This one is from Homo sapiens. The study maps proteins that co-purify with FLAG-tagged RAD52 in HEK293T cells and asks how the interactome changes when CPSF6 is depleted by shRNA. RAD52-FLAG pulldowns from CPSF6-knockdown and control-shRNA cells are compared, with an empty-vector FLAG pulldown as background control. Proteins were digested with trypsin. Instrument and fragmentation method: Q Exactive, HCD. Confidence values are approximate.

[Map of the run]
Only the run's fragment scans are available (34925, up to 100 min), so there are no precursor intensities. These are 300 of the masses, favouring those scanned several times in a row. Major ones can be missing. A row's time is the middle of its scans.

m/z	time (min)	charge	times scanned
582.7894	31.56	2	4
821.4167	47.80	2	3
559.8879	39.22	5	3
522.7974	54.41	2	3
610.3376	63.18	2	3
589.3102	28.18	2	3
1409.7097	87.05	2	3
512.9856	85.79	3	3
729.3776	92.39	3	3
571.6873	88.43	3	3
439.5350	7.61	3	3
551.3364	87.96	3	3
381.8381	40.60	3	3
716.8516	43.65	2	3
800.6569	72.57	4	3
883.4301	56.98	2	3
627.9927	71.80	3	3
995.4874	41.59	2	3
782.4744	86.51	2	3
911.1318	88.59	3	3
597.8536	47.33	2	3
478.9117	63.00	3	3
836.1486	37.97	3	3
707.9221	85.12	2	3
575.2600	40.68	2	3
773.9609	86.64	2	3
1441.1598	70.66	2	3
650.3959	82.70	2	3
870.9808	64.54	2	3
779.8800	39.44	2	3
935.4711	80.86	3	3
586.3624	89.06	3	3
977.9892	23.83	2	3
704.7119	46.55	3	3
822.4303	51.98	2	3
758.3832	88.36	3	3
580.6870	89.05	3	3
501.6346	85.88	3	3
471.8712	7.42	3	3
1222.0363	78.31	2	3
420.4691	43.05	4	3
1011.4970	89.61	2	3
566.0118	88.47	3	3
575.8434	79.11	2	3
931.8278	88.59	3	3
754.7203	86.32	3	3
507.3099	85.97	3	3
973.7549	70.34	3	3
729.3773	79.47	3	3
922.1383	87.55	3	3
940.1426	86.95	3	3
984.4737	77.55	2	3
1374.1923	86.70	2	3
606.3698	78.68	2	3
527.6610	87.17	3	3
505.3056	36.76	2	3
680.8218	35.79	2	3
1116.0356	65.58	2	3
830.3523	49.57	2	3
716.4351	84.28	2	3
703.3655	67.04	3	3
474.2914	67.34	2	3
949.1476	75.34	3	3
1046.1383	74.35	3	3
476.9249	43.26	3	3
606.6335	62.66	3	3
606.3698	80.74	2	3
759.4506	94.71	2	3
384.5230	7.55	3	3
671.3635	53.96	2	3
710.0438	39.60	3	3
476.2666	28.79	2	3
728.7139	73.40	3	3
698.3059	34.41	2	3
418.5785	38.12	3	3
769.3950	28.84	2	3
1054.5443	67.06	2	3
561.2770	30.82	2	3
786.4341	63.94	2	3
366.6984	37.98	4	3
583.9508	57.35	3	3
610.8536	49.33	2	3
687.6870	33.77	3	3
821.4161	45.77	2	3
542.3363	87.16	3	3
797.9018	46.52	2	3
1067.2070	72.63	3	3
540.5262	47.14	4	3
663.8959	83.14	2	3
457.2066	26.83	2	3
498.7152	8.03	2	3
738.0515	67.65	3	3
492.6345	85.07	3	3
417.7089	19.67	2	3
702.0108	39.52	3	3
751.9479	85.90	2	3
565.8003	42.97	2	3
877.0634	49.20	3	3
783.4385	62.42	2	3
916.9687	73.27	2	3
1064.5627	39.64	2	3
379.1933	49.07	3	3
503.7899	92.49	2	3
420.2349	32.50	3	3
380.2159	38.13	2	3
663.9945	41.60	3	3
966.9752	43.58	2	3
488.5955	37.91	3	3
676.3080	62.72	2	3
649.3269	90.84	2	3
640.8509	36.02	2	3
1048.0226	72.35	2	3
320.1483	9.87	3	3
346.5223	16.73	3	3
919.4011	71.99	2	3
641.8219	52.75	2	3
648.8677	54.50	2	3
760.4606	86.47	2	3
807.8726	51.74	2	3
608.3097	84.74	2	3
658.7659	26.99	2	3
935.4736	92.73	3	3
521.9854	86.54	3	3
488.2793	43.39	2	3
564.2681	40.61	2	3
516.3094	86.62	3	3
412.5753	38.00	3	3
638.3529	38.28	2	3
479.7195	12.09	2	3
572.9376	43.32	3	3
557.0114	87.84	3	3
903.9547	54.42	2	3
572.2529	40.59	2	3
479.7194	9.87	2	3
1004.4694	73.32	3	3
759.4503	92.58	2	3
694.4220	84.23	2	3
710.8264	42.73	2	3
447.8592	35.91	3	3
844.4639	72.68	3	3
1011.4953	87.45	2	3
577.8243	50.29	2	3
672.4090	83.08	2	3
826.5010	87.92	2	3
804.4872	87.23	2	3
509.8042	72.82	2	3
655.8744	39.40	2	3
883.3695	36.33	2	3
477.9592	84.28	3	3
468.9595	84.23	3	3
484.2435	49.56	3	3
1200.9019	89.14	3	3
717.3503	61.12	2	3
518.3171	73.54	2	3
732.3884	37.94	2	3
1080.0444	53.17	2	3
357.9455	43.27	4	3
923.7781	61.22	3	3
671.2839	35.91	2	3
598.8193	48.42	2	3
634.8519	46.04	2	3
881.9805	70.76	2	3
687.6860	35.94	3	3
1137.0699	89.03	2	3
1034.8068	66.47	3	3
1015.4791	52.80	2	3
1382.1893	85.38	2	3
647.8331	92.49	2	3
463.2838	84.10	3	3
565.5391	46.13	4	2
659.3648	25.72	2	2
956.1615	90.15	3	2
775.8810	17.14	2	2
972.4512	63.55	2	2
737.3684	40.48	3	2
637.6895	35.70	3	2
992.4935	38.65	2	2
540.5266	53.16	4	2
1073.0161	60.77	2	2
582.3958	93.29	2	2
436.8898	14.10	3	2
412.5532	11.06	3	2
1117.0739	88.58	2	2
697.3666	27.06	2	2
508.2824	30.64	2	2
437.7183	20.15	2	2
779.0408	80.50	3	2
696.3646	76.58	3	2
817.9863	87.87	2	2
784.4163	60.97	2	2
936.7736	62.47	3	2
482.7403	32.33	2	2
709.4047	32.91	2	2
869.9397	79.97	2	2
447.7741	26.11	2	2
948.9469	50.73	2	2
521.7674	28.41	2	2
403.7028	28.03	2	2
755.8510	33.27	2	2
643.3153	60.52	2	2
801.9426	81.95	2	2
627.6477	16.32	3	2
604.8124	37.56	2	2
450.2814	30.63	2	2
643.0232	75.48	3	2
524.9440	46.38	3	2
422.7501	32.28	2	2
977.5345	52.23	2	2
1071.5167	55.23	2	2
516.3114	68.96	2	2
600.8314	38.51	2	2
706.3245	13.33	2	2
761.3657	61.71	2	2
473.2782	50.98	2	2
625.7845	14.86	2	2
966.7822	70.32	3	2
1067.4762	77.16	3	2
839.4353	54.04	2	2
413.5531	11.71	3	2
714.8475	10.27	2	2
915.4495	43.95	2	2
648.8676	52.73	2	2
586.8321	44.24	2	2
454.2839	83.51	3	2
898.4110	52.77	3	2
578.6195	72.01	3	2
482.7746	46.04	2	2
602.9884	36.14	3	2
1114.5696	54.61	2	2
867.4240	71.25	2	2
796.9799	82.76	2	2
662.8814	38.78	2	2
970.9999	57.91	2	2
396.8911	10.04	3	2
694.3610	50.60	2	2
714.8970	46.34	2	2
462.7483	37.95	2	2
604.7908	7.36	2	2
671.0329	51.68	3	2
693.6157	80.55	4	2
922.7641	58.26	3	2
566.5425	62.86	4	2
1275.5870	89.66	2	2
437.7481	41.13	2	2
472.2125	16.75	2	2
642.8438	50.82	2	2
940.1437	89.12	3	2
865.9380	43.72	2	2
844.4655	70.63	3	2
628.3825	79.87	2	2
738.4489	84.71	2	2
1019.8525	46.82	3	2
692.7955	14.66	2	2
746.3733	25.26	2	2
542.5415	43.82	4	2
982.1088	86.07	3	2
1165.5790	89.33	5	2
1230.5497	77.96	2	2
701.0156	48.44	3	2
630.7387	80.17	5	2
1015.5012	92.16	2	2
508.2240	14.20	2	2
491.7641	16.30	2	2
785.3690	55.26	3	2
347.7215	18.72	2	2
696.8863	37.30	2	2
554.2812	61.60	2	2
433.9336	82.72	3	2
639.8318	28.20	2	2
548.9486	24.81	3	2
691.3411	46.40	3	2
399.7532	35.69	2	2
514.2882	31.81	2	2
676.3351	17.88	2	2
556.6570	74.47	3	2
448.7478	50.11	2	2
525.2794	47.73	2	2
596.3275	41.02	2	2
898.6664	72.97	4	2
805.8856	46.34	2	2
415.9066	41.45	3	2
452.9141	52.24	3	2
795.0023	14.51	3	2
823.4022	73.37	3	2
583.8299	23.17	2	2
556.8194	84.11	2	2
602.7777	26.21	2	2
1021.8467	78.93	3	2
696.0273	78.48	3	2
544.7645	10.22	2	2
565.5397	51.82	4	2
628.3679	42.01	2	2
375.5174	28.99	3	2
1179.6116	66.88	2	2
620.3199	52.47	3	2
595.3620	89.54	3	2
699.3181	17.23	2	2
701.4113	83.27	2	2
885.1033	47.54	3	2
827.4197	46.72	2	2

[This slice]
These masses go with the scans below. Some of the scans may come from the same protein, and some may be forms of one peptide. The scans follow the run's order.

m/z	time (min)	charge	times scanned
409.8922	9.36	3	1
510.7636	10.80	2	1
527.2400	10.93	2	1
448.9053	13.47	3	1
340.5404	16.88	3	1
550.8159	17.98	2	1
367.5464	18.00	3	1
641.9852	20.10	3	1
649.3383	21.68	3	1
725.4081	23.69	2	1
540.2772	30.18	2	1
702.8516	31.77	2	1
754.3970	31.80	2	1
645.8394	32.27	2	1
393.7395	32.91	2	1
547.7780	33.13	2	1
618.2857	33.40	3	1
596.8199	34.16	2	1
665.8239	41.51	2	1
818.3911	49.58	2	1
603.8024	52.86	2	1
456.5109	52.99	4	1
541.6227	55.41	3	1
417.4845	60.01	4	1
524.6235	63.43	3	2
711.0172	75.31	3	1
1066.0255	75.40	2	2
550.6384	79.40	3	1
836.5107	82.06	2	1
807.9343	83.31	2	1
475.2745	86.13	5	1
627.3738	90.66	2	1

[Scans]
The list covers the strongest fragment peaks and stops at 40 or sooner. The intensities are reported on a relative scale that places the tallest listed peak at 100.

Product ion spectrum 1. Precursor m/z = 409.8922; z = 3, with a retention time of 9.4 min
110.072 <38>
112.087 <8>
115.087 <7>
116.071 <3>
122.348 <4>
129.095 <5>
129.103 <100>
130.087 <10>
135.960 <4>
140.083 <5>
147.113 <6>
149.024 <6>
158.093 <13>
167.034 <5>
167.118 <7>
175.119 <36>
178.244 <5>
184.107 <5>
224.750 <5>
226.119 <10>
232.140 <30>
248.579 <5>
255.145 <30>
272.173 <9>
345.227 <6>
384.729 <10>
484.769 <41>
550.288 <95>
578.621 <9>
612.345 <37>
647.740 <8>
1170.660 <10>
Best match: KMAERPTAAPR
Probability correct: 0.99
Peak labels: 112.087 [immonium R-NH3], 158.093 [y1-NH3], 175.119 [y1], 255.145 [y2-NH3], 272.173 [y2], 384.729 [y7²⁺], 484.769 [y9²⁺], 550.288 [y10²⁺], 612.345 [y6]

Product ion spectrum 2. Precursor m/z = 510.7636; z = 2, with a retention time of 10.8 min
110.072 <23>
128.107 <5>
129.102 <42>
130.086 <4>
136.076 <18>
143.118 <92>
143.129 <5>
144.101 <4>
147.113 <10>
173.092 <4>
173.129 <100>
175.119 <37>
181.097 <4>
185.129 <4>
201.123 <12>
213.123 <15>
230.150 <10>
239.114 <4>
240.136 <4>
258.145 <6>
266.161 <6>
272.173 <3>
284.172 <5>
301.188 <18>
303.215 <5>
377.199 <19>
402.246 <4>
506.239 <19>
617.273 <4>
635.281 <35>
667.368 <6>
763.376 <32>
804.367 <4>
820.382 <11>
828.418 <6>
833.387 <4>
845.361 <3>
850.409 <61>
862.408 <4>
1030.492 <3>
Best match: KEKEEETK
Probability correct: 0.99
Peak labels: 129.102 [y1-H2O], 130.086 [y1-NH3], 147.113 [y1], 230.150 [a2], 240.136 [b2-H2O], 258.145 [b2], 377.199 [y3], 506.239 [y4], 617.273 [y5-H2O], 635.281 [y5], 763.376 [y6]

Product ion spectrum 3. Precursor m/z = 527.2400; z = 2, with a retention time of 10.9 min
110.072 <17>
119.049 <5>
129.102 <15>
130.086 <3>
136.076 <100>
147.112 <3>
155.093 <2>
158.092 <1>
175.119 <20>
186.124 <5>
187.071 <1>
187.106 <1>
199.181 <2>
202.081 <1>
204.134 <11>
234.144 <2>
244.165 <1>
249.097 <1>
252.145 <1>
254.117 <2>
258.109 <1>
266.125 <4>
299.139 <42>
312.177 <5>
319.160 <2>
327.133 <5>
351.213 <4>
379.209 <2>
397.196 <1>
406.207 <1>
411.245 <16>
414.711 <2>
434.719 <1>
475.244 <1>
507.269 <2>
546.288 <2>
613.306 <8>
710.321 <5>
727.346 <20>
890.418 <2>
Best match: YYNSDVHR
Probability correct: 0.99
Peak labels: 110.072 [immonium H], 136.076 [immonium Y], 158.092 [y1-NH3], 175.119 [y1], 202.081 [internal NS], 299.139 [a2], 312.177 [y2], 327.133 [b2], 411.245 [y3], 613.306 [y5], 710.321 [y6-NH3], 727.346 [y6]

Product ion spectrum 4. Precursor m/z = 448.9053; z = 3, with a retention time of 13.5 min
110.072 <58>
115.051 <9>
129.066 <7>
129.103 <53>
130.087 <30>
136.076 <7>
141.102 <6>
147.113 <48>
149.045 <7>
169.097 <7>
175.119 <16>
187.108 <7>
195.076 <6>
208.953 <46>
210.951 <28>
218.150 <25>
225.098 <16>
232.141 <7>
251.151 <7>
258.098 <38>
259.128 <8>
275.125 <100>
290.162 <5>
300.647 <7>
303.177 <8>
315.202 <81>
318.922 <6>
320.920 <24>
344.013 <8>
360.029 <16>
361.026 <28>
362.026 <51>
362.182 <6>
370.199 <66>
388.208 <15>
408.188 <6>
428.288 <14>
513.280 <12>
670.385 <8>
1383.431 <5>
Best match: HHIETGGGQLPAK
Probability correct: 0.99
Peak labels: 110.072 [immonium H], 115.051 [internal GG], 129.103 [y1-H2O], 130.087 [y1-NH3], 141.102 [internal PA-CO], 147.113 [y1], 169.097 [internal PA], 218.150 [y2], 251.151 [internal HI], 259.128 [b4²⁺], 275.125 [b2], 300.647 [b5-H2O²⁺], 315.202 [y3], 370.199 [b3-H2O], 388.208 [b3], 428.288 [y4], 670.385 [y7]

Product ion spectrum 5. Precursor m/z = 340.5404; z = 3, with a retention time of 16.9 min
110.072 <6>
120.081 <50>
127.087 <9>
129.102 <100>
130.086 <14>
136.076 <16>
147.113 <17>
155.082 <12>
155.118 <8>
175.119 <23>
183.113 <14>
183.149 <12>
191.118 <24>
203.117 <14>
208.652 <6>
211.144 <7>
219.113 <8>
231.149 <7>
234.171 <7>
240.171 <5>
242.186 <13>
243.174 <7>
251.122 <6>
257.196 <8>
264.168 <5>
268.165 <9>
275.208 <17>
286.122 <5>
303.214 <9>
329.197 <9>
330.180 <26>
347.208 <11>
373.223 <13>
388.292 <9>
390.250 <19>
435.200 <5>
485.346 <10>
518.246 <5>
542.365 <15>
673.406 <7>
Best match: KAFMGPLKK
Probability correct: 0.99
Peak labels: 120.081 [immonium F], 129.102 [y1-H2O], 130.086 [y1-NH3], 147.113 [y1], 183.113 [b2-NH3], 243.174 [y4²⁺], 257.196 [y2-H2O], 268.165 [internal GPL], 275.208 [y2], 286.122 [internal MGP], 329.197 [b3-H2O], 330.180 [b3-NH3], 347.208 [b3], 388.292 [y3], 485.346 [y4], 518.246 [b5-NH3], 542.365 [y5], 673.406 [y6]

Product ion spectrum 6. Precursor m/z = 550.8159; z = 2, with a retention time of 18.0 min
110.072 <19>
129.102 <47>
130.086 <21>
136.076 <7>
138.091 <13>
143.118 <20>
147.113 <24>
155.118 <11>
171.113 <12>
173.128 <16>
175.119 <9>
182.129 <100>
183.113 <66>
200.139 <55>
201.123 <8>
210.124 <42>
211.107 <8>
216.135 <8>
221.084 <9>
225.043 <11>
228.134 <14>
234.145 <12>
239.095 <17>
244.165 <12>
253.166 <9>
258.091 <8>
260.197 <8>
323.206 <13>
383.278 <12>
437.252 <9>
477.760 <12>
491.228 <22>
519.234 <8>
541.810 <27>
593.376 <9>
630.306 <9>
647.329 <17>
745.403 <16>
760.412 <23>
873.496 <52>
Best match: QVLIRPC(cam)SK
Probability correct: 0.99
Peak labels: 129.102 [y1-H2O], 130.086 [y1-NH3], 147.113 [y1], 200.139 [a2], 210.124 [b2-H2O], 211.107 [b2-NH3], 216.135 [y2-H2O], 228.134 [b2], 234.145 [y2], 258.091 [internal PC(cam)], 323.206 [b3-H2O], 383.278 [internal LIR], 437.252 [y7²⁺], 477.760 [b8²⁺], 491.228 [y4], 541.810 [precursor-H2O²⁺], 593.376 [b5-NH3], 630.306 [y5-NH3], 647.329 [y5], 760.412 [y6], 873.496 [y7]

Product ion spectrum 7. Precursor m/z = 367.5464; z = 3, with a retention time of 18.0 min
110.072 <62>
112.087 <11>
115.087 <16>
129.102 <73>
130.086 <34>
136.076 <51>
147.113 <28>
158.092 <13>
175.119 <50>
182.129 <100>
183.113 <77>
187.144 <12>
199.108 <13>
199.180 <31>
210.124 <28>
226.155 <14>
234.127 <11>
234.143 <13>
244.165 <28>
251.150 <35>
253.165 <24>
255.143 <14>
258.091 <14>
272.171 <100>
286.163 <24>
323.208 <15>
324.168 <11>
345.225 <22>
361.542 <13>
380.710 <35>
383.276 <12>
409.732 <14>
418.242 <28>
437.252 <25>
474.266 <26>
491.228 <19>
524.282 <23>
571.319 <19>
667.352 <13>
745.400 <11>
Same neutral mass as scan 6, in a different charge state and at about the same time. Shared peaks include that scan's y1, y2, y4 and y7²⁺.
Best match: QVLIRPC(cam)SK
Probability correct: 0.99
Peak labels: 112.087 [immonium R-NH3], 129.102 [y1-H2O], 130.086 [y1-NH3], 147.113 [y1], 210.124 [b2-H2O], 234.143 [y2], 323.208 [b3-H2O], 324.168 [y5²⁺], 345.225 [b6-H2O²⁺], 361.542 [precursor-H2O³⁺], 380.710 [y6²⁺], 383.276 [internal LIR], 437.252 [y7²⁺], 491.228 [y4]

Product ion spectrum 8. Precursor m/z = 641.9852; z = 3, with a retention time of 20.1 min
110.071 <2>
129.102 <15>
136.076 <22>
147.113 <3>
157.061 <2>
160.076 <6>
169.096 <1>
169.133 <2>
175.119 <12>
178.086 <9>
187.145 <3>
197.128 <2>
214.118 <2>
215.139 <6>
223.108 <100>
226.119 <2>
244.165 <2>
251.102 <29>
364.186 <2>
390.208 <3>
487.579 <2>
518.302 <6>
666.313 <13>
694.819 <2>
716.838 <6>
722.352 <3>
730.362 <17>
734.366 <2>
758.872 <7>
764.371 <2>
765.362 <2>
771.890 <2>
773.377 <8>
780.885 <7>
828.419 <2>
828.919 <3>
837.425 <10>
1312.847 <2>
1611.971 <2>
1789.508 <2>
Best match: SYLTPVRDEESESQRK
Probability correct: 0.90
Peak labels: 129.102 [y1-H2O], 136.076 [immonium Y], 147.113 [y1], 169.133 [internal PV-CO], 187.145 [internal LT-CO], 197.128 [internal PV], 215.139 [internal LT], 223.108 [a2], 251.102 [b2], 364.186 [b3], 518.302 [y4], 694.819 [b12-H2O²⁺], 730.362 [y12²⁺], 780.885 [y13²⁺], 828.419 [y14-H2O²⁺], 828.919 [y14-NH3²⁺], 837.425 [y14²⁺]

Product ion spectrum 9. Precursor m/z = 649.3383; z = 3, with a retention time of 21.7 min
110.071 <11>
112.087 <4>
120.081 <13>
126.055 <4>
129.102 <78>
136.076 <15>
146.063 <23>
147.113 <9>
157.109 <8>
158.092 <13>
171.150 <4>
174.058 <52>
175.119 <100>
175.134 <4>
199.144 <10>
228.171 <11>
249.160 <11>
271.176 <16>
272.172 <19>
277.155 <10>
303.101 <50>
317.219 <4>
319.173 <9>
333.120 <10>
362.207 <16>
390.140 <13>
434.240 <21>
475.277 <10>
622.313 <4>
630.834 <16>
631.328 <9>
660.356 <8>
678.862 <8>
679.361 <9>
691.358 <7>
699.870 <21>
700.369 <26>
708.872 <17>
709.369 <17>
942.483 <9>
Best match: (ac)-MEVKPPPGRPQPDSGRR
Probability correct: 0.90
Peak labels: 112.087 [immonium R-NH3], 146.063 [a1], 157.109 [y1-H2O], 158.092 [y1-NH3], 174.058 [b1], 175.119 [y1], 228.171 [internal VK], 303.101 [b2], 475.277 [y4], 660.356 [y12²⁺], 678.862 [b12²⁺], 679.361 [b12²⁺ M+1], 699.870 [y13-H2O²⁺], 700.369 [y13-NH3²⁺], 708.872 [y13²⁺], 709.369 [y13²⁺ M+1]

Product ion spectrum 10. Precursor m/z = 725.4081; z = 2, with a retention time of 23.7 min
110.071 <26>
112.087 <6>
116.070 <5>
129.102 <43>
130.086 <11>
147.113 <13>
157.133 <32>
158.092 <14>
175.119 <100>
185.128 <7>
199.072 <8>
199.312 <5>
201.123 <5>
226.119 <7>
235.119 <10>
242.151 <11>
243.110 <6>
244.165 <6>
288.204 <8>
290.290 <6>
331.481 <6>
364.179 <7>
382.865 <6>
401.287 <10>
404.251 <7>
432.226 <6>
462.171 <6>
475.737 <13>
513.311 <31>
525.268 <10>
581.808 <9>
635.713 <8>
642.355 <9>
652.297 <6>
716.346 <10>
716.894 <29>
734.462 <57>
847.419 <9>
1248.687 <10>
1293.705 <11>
Best match: ALGGC(cam)TRPHVILR
Probability correct: 0.99
Peak labels: 110.071 [immonium H], 112.087 [immonium R-NH3], 157.133 [a2], 158.092 [y1-NH3], 175.119 [y1], 185.128 [b2], 235.119 [internal PH], 242.151 [b3], 288.204 [y2], 401.287 [y3], 475.737 [b9²⁺], 525.268 [b10²⁺], 581.808 [b11²⁺], 716.346 [b7], 716.894 [precursor-NH3²⁺], 734.462 [y6]

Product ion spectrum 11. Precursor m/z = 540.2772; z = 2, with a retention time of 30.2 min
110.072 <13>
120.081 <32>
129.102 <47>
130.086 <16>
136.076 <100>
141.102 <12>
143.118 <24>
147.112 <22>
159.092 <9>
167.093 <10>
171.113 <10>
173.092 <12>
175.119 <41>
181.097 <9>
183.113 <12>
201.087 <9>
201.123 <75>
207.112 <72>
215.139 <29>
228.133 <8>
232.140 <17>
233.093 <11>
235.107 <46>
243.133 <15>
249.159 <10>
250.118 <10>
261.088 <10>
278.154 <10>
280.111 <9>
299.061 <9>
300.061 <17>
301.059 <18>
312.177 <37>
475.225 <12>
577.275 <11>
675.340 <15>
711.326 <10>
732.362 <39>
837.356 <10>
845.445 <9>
Best match: YAIGSLNEGR
Probability correct: 0.99
Peak labels: 136.076 [immonium Y], 175.119 [y1], 207.112 [a2], 232.140 [y2], 235.107 [b2], 475.225 [y4], 675.340 [y6], 732.362 [y7], 845.445 [y8]

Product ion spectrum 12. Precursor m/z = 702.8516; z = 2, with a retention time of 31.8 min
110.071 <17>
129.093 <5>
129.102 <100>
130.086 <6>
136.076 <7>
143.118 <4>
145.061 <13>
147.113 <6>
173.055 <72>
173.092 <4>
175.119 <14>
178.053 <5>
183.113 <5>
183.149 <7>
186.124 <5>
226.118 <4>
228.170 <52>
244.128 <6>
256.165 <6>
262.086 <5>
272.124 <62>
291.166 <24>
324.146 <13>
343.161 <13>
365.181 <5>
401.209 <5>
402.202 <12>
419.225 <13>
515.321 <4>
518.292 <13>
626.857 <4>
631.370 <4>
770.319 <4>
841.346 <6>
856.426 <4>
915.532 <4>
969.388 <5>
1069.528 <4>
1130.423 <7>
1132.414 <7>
Best match: (carb)-EVATNSELVQSGK
Probability correct: 0.90
Peak labels: 129.102 [y1-H2O], 130.086 [y1-NH3], 145.061 [a1], 147.113 [y1], 173.055 [b1], 173.092 [internal AT], 186.124 [y2-H2O], 244.128 [a2], 272.124 [b2], 291.166 [y3], 343.161 [b3], 401.209 [y4-H2O], 402.202 [y4-NH3], 419.225 [y4], 518.292 [y5], 631.370 [y6]

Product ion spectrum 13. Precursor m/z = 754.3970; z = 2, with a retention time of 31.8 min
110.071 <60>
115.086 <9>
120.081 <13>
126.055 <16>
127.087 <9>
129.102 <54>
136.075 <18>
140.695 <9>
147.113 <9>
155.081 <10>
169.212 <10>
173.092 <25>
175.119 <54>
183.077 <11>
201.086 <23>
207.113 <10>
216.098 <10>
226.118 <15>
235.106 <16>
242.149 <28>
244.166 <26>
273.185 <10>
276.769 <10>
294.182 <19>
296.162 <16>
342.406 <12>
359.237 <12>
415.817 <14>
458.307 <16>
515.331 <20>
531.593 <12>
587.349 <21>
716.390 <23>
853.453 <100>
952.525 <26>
Best match: EALQNVHEEVALR
Probability correct: 0.99
Peak labels: 110.071 [immonium H], 173.092 [a2], 175.119 [y1], 183.077 [b2-H2O], 201.086 [b2], 242.149 [internal LQ], 296.162 [b3-H2O], 359.237 [y3], 458.307 [y4], 587.349 [y5], 716.390 [y6], 853.453 [y7], 952.525 [y8]

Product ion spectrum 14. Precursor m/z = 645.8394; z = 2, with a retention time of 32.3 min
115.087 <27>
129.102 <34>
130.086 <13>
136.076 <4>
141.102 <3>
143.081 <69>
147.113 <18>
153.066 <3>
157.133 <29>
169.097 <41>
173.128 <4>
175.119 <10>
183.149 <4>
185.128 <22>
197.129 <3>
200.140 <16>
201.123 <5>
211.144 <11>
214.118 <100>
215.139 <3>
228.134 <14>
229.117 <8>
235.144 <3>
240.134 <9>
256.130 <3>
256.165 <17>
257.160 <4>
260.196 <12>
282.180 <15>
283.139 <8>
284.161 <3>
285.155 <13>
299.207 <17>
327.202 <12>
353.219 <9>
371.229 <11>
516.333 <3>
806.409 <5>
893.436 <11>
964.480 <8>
Best match: AAALASGC(cam)TVEIK
Probability correct: 0.99
Peak labels: 115.087 [a2], 129.102 [y1-H2O], 130.086 [y1-NH3], 143.081 [b2], 147.113 [y1], 157.133 [internal AL-CO], 173.128 [internal TV-CO], 185.128 [internal AL], 201.123 [internal TV], 214.118 [b3], 229.117 [internal VE], 256.165 [internal AAL], 260.196 [y2], 299.207 [a4], 327.202 [b4], 371.229 [y3-H2O], 806.409 [y7], 893.436 [y8], 964.480 [y9]

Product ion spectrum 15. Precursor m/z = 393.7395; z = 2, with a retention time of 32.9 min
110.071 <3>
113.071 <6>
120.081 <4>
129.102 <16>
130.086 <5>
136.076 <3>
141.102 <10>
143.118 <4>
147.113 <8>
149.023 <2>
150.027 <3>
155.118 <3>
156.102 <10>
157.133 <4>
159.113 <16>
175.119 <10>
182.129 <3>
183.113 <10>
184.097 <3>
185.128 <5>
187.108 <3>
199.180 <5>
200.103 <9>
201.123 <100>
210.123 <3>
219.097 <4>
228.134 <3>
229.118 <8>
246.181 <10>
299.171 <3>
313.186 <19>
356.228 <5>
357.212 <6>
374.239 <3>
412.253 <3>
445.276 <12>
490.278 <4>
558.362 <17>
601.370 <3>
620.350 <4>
Best match: DILAQVK
Probability correct: 0.90
Peak labels: 129.102 [y1-H2O], 130.086 [y1-NH3], 147.113 [y1], 157.133 [internal LA-CO], 185.128 [internal LA], 200.103 [internal AQ], 201.123 [a2], 228.134 [internal QV], 229.118 [b2], 246.181 [y2], 299.171 [internal AQV], 313.186 [internal LAQ], 356.228 [y3-H2O], 357.212 [y3-NH3], 374.239 [y3], 412.253 [internal LAQV], 445.276 [y4], 558.362 [y5]

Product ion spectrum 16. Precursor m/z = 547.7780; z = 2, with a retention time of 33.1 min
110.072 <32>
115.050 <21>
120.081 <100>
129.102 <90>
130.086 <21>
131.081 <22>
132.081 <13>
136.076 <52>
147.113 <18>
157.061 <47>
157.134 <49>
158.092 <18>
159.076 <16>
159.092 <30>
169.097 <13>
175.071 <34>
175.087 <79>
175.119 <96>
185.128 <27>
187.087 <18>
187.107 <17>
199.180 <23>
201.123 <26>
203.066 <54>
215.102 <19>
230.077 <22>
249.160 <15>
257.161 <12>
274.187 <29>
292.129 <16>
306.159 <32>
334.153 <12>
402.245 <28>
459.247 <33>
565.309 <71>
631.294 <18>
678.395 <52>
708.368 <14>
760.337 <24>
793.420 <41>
Best match: SDVDLYQVR
Probability correct: 0.99
Peak labels: 136.076 [immonium Y], 158.092 [y1-NH3], 175.071 [a2], 175.119 [y1], 203.066 [b2], 257.161 [y2-NH3], 274.187 [y2], 402.245 [y3], 565.309 [y4], 678.395 [y5], 793.420 [y6]

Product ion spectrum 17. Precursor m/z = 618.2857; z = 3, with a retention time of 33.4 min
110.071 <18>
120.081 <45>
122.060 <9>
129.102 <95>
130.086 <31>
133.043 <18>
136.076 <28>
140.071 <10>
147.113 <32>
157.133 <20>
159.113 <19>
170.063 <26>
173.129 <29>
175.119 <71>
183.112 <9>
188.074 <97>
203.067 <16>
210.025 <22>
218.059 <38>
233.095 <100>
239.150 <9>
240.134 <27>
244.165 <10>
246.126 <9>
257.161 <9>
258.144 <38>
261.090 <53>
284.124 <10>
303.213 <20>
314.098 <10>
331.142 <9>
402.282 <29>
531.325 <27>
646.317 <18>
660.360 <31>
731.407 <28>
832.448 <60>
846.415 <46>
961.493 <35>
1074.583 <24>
Best match: MEDSVGC(cam)LETAEEVKR
Probability correct: 0.99
Peak labels: 133.043 [immonium C(cam)], 175.119 [y1], 203.067 [internal DS], 218.059 [internal GC(cam)], 233.095 [a2], 257.161 [y4-H2O²⁺], 261.090 [b2], 303.213 [y2], 331.142 [internal GC(cam)L], 402.282 [y3], 531.325 [y4], 646.317 [y11²⁺], 731.407 [y6], 832.448 [y7], 961.493 [y8], 1074.583 [y9]

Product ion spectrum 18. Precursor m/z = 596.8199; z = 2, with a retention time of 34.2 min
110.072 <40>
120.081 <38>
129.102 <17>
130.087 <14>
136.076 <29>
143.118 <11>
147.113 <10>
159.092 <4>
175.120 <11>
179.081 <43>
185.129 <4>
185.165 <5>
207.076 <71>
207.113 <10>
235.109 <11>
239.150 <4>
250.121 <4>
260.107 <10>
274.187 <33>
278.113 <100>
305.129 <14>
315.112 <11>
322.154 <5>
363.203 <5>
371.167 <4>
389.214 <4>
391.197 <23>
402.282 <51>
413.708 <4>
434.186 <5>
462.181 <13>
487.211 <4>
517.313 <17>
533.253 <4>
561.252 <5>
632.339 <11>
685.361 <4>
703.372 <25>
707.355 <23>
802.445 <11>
Best match: KM(ox)LDKAVSER
Probability correct: 0.90
Peak labels: 175.120 [y1], 389.214 [b3], 391.197 [y3], 487.211 [b4-NH3], 632.339 [b5], 685.361 [b6-H2O], 703.372 [b6], 802.445 [b7]

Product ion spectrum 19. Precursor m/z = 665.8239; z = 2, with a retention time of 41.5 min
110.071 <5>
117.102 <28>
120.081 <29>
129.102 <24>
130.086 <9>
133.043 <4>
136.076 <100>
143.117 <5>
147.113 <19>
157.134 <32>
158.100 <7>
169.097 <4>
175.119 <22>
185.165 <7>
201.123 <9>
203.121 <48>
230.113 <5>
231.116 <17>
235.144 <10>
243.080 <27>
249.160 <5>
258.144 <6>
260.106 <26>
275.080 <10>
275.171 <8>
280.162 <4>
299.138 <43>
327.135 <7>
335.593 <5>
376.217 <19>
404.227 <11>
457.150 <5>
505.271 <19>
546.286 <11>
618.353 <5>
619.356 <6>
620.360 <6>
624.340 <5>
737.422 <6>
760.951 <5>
Best match: VC(cam)NYGLTFTQK
Probability correct: 0.85
Peak labels: 120.081 [immonium F], 129.102 [y1-H2O], 130.086 [y1-NH3], 133.043 [immonium C(cam)], 136.076 [immonium Y], 147.113 [y1], 258.144 [y2-NH3], 260.106 [b2], 275.171 [y2], 376.217 [y3], 505.271 [y4-H2O], 624.340 [y5], 737.422 [y6]

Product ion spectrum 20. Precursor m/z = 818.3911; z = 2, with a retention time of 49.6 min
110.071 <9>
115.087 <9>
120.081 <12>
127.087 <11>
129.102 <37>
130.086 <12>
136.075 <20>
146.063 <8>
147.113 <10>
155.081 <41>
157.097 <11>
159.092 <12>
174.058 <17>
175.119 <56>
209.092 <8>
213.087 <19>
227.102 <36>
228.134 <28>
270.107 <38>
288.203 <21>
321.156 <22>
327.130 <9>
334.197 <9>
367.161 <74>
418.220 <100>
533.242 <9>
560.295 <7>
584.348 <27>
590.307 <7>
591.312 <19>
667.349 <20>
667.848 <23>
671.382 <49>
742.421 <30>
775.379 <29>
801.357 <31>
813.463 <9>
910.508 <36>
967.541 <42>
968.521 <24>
Best match: (ac)-MEPGPDGPAASGPAAIR
Probability correct: 0.99
Peak labels: 146.063 [a1], 174.058 [b1], 175.119 [y1], 270.107 [internal GPD], 288.203 [y2], 327.130 [internal GPDG], 367.161 [internal PGPD], 584.348 [y6], 590.307 [y13²⁺], 667.349 [y15²⁺], 667.848 [y15²⁺ M+1], 671.382 [y7], 742.421 [y8], 813.463 [y9], 910.508 [y10], 967.541 [y11]

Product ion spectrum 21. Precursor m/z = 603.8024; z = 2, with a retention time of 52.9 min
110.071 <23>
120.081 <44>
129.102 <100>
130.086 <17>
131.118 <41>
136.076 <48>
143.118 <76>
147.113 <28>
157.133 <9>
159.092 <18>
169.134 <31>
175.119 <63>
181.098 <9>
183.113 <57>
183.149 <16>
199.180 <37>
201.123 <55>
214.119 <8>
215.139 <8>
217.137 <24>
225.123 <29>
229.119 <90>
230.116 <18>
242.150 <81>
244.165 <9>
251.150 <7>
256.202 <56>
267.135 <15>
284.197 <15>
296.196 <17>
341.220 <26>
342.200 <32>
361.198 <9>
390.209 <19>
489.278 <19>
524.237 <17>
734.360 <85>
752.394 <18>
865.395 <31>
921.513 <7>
Best match: LDLMMNVNTR
Probability correct: 0.99
Peak labels: 175.119 [y1], 201.123 [a2], 229.119 [b2], 342.200 [b3], 390.209 [y3], 489.278 [y4], 734.360 [y6], 865.395 [y7]

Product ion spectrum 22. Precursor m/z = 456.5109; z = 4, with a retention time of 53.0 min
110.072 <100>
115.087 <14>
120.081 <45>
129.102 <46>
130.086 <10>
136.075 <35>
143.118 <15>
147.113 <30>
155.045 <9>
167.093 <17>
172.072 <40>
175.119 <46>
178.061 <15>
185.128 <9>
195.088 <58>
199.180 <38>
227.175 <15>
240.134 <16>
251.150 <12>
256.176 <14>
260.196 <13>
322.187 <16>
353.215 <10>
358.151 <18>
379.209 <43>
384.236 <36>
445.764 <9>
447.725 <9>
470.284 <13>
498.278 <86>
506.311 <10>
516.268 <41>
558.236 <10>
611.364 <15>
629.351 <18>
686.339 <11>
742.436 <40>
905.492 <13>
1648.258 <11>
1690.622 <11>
Best match: RVQNLLGHYLIHGFR
Probability correct: 0.99
Peak labels: 110.072 [immonium H], 120.081 [b2-NH3²⁺], 136.075 [immonium Y], 167.093 [internal GH-CO], 175.119 [y1], 195.088 [internal GH], 199.180 [internal LL-CO], 227.175 [internal LL], 251.150 [internal IH], 256.176 [b2], 322.187 [y2], 358.151 [internal GHY], 379.209 [y3], 384.236 [b3], 470.284 [a4], 498.278 [b4], 516.268 [y4], 611.364 [b5], 629.351 [y5], 742.436 [y6], 905.492 [y7]

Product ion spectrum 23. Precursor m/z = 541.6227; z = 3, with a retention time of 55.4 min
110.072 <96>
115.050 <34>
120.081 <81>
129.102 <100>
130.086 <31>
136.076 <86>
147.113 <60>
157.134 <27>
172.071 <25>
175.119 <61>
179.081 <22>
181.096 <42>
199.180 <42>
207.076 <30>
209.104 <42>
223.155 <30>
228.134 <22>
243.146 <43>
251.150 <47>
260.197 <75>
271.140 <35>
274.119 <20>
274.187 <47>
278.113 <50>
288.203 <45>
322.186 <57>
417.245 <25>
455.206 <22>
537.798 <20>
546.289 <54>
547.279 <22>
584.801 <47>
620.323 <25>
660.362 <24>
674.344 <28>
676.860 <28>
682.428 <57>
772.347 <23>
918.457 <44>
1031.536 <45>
Best match: (carb)-AGVLAHLEEERDLK
Probability correct: 0.85
Peak labels: 110.072 [immonium H], 115.050 [b1], 129.102 [y1-H2O], 130.086 [y1-NH3], 147.113 [y1], 172.071 [b2], 243.146 [a3], 260.197 [y2], 271.140 [b3], 322.186 [internal LAH], 584.801 [y9²⁺], 620.323 [y10²⁺], 660.362 [y5], 676.860 [y11²⁺], 918.457 [y7], 1031.536 [y8]

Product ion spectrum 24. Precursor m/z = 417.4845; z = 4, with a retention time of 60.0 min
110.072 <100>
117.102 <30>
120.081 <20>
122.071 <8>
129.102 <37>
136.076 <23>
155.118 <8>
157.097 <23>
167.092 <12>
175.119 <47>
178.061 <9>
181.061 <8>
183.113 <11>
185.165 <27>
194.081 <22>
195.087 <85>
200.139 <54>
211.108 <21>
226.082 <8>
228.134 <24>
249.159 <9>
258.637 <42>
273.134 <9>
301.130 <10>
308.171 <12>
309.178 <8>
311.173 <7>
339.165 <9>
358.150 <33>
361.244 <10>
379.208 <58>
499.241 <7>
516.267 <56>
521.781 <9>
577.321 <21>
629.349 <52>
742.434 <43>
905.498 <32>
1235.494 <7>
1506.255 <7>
Against scan 22, this peptide measures about 156.11 Da lighter. Shared peaks include scan 22's y1, y3, y4, y5, y6 and y7. Moved by the same mass: scan 22's b3 to 228.134 (b2 here).
Best match: VQNLLGHYLIHGFR
Probability correct: 0.99
Peak labels: 110.072 [immonium H], 120.081 [immonium F], 136.076 [immonium Y], 167.092 [internal GH-CO], 175.119 [y1], 195.087 [internal GH], 200.139 [a2], 211.108 [b2-NH3], 228.134 [b2], 258.637 [y4²⁺], 273.134 [internal HY-CO], 301.130 [internal HY], 308.171 [internal LGH], 358.150 [internal GHY], 379.208 [y3], 499.241 [y4-NH3], 516.267 [y4], 521.781 [y8²⁺], 629.349 [y5], 742.434 [y6], 905.498 [y7]

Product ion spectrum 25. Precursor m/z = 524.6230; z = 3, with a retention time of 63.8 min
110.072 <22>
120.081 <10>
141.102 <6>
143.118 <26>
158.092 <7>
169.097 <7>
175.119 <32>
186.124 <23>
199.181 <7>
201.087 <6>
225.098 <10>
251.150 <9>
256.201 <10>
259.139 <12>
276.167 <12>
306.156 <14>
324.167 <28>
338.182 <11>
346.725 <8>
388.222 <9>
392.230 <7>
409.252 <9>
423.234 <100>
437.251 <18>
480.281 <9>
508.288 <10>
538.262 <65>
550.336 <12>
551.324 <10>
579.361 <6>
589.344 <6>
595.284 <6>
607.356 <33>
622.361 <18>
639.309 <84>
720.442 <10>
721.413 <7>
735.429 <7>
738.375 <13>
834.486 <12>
Best match: VSHLLGINVTDFTR
Probability correct: 0.99
Peak labels: 110.072 [immonium H], 120.081 [immonium F], 158.092 [y1-NH3], 169.097 [b2-H2O], 175.119 [y1], 225.098 [internal SH], 251.150 [internal HL], 259.139 [y2-NH3], 276.167 [y2], 306.156 [b3-H2O], 324.167 [b3], 338.182 [internal SHL], 409.252 [a4], 423.234 [y3], 437.251 [b4], 538.262 [y4], 550.336 [b5], 579.361 [a6], 589.344 [b6-H2O], 607.356 [b6], 639.309 [y5], 720.442 [b7], 738.375 [y6], 834.486 [b8]

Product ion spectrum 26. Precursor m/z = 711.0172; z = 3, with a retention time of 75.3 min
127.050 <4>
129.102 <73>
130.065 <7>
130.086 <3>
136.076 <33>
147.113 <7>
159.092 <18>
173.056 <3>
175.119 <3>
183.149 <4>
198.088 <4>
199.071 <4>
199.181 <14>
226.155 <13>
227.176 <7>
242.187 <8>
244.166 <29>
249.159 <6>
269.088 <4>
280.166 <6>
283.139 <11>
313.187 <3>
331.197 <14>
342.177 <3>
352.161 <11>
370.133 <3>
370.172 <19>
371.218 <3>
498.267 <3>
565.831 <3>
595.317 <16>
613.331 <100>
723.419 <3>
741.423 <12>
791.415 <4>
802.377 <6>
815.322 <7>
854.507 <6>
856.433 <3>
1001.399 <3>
Best match: KPRC(cam)GVPDSGGFM(ox)LTPGNPK
Probability correct: 0.55
Peak labels: 129.102 [y1-H2O], 130.086 [y1-NH3], 147.113 [y1], 226.155 [b2], 244.166 [y2], 370.172 [internal TPGN], 595.317 [y6-H2O], 613.331 [y6], 856.433 [y8-NH3]

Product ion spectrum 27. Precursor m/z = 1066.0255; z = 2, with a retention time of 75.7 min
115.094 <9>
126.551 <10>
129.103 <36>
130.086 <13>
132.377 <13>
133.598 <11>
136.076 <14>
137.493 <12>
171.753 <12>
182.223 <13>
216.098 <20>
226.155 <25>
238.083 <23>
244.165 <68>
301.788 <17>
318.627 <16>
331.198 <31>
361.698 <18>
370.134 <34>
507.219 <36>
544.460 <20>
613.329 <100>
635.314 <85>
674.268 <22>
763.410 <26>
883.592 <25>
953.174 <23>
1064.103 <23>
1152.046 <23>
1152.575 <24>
Best match: KPRC(cam)GVPDSGGFM(ox)LTPGNPK
Probability correct: 0.60
Peak labels: 129.103 [y1-H2O], 130.086 [y1-NH3], 226.155 [b2], 244.165 [y2], 613.329 [y6]

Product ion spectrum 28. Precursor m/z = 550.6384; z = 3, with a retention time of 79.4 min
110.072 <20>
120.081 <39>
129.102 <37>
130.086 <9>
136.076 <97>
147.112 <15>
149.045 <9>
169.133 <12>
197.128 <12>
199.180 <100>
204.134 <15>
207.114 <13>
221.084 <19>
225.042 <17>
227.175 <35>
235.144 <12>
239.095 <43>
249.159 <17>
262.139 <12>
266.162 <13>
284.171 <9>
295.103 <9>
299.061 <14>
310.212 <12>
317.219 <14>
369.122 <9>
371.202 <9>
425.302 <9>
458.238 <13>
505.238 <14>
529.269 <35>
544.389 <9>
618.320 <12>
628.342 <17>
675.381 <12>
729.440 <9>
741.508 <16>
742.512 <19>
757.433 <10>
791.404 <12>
Best match: K(carb)VIQYLAYVASSHK
Probability correct: 0.50
Also possible: (carb)-KVIQYLAYVASSHK (0.15)
Peak labels (best match): 110.072 [immonium H], 129.102 [y1-H2O], 130.086 [y1-NH3], 136.076 [immonium Y], 147.112 [y1], 266.162 [y2-H2O], 284.171 [y2], 371.202 [y3], 458.238 [y4], 529.269 [y5], 628.342 [y6], 675.381 [b5], 791.404 [y7]

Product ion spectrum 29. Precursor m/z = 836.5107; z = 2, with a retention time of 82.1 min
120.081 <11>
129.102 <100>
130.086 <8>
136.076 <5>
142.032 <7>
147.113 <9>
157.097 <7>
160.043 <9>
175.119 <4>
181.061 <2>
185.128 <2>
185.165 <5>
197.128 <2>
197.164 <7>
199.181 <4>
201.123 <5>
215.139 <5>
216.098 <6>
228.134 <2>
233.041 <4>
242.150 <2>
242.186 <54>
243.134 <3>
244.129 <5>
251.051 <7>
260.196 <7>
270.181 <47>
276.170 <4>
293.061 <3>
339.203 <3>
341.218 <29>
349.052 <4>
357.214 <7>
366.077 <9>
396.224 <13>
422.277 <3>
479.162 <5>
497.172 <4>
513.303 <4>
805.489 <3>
Best match: (cam)-VISGVLQLGNIVFKK
Probability correct: 0.90
Peak labels: 120.081 [immonium F], 129.102 [a1], 130.086 [y1-NH3], 147.113 [y1], 157.097 [b1], 201.123 [internal IS], 228.134 [internal NI], 242.150 [internal LQ], 242.186 [a2], 244.129 [internal SGV], 270.181 [b2], 276.170 [internal FK], 339.203 [b3-H2O], 341.218 [internal VLQ], 357.214 [b3], 396.224 [b4-H2O], 422.277 [y3], 513.303 [b5], 805.489 [y7]

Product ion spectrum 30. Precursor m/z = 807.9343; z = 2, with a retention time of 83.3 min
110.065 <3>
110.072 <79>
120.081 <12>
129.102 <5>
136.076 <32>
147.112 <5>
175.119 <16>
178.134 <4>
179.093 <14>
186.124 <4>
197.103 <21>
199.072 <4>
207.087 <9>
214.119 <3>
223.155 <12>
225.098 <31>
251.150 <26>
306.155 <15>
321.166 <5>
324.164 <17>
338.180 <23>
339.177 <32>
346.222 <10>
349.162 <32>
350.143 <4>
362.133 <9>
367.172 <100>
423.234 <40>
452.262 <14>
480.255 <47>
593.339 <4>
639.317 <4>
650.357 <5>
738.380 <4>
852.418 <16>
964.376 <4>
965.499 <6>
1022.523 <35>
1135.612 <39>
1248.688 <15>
Relative to scan 25, the neutral mass is about 43.01 Da heavier. Shared peaks include scan 25's y1, y3, y5 and y6. Shifted by that mass: that scan's b3 to 367.172, b4 to 480.255, b5 to 593.339, b6 to 650.357.
Best match: (carb)-VSHLLGINVTDFTR
Probability correct: 0.85
Peak labels: 110.072 [immonium H], 120.081 [immonium F], 175.119 [y1], 186.124 [internal NV-CO], 197.103 [internal SH-CO], 207.087 [internal SH-H2O], 214.119 [internal NV], 223.155 [internal HL-CO], 225.098 [internal SH], 251.150 [internal HL], 338.180 [internal SHL], 339.177 [a3], 349.162 [b3-H2O], 367.172 [b3], 423.234 [y3], 452.262 [a4], 480.255 [b4], 593.339 [b5], 639.317 [y5], 650.357 [b6], 738.380 [y6], 852.418 [y7], 965.499 [y8], 1022.523 [y9], 1135.612 [y10], 1248.688 [y11]

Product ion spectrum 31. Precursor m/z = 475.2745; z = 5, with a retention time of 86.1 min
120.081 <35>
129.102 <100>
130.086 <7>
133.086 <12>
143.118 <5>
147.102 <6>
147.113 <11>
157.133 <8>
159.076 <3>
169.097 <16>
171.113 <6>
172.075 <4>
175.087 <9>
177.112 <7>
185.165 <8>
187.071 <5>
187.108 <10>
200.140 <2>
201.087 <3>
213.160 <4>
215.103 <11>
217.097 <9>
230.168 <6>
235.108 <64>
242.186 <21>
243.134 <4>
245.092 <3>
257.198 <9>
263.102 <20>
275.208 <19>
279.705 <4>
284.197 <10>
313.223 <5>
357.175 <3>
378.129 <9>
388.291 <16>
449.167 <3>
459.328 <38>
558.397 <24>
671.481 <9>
Best match: LITEALSVSQERVGMSLVALKK
Probability correct: 0.90
Peak labels: 129.102 [y1-H2O], 130.086 [y1-NH3], 147.113 [y1], 230.168 [y4²⁺], 257.198 [y2-H2O], 275.208 [y2], 279.705 [y5²⁺], 284.197 [internal LVA], 313.223 [internal ALK], 388.291 [y3], 459.328 [y4], 558.397 [y5], 671.481 [y6]

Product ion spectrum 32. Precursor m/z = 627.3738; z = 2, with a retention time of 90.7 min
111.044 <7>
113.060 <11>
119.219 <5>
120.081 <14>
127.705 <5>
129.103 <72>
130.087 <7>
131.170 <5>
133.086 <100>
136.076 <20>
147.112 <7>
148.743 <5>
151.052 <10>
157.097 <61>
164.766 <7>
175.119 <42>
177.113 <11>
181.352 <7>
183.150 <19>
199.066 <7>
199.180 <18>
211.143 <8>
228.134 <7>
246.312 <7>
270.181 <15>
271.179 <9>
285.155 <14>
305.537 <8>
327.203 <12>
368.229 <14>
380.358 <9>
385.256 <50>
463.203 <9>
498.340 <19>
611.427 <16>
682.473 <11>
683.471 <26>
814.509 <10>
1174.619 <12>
Best match: (carb)-LIGNMALLPIR
Probability correct: 0.90
Peak labels: 129.103 [a1], 157.097 [b1], 175.119 [y1], 183.150 [internal LP-CO], 211.143 [internal LP], 270.181 [b2], 271.179 [y2-NH3], 285.155 [internal IGN], 327.203 [b3], 368.229 [y3-NH3], 385.256 [y3], 498.340 [y4], 611.427 [y5]

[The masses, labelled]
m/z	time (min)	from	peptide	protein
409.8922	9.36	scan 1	KMAERPTAAPR	ANLN
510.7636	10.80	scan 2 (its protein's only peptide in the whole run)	KEKEEETK	WASHC4 (rests on one peptide)
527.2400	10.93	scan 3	YYNSDVHR	SRM
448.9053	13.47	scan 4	HHIETGGGQLPAK	GCN1
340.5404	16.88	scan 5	KAFMGPLKK	RPL3
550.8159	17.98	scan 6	QVLIRPC(cam)SK	RPS15A
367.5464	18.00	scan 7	QVLIRPC(cam)SK	RPS15A
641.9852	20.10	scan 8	SYLTPVRDEESESQRK	PPP1R12A
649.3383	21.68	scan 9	(ac)-MEVKPPPGRPQPDSGRR	HNRNPA3
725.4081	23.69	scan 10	ALGGC(cam)TRPHVILR	WDR6
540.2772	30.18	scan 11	YAIGSLNEGR	ACADSB
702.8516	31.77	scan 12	(carb)-EVATNSELVQSGK	KRT14 (or a close relative), a contaminant
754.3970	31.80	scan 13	EALQNVHEEVALR	AS3MT
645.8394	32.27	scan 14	AAALASGC(cam)TVEIK	PM20D2
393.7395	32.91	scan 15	DILAQVK	IGF2BP1 (or a close relative)
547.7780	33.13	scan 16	SDVDLYQVR	PSMD9
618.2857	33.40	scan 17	MEDSVGC(cam)LETAEEVKR	MYH9
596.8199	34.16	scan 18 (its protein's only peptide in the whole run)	KM(ox)LDKAVSER	EP300 (rests on one peptide)
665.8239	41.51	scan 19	VC(cam)NYGLTFTQK	VDAC3
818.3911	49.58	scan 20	(ac)-MEPGPDGPAASGPAAIR	SRM
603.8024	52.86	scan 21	LDLMMNVNTR	HSDL2
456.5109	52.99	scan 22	RVQNLLGHYLIHGFR	WDR6
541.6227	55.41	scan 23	(carb)-AGVLAHLEEERDLK	MYH9 (or a close relative)
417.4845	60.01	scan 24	VQNLLGHYLIHGFR	WDR6
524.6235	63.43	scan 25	VSHLLGINVTDFTR	MYH9
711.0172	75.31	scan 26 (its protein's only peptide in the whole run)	KPRC(cam)GVPDSGGFM(ox)LTPGNPK (uncertain)	MMP8, if the peptide is right (rests on one peptide)
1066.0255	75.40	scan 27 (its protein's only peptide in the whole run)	KPRC(cam)GVPDSGGFM(ox)LTPGNPK (uncertain)	MMP8, if the peptide is right (rests on one peptide)
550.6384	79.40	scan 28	K(carb)VIQYLAYVASSHK (uncertain)	MYH9, if the peptide is right
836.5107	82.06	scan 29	(cam)-VISGVLQLGNIVFKK	MYH9
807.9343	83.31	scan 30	(carb)-VSHLLGINVTDFTR	MYH9
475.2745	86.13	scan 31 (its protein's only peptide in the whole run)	LITEALSVSQERVGMSLVALKK	H1-6 (rests on one peptide)
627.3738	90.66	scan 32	(carb)-LIGNMALLPIR	ARPC3

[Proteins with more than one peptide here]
- Scans 3 and 20: 2 peptides of Spermidine synthase (SRM, P19623). These scans cover residues 1-17 and 278-285 of its 302 residues.
- Scans 10, 22 and 24: 3 peptides of tRNA (34-2'-O)-methyltransferase regulator WDR6 (WDR6, Q9NNW5). These scans cover residues 55-69 and 684-696 of its 1121 residues.
- Scans 17, 23, 25, 29 and 30: 4 peptides of Myosin-9 (MYH9, P35579). These scans cover residues 342-356, 374-387, 765-778 and 1373-1388 of its 1960 residues. 1 of the peptides could also come from a close relative. Scan 28 may belong here too.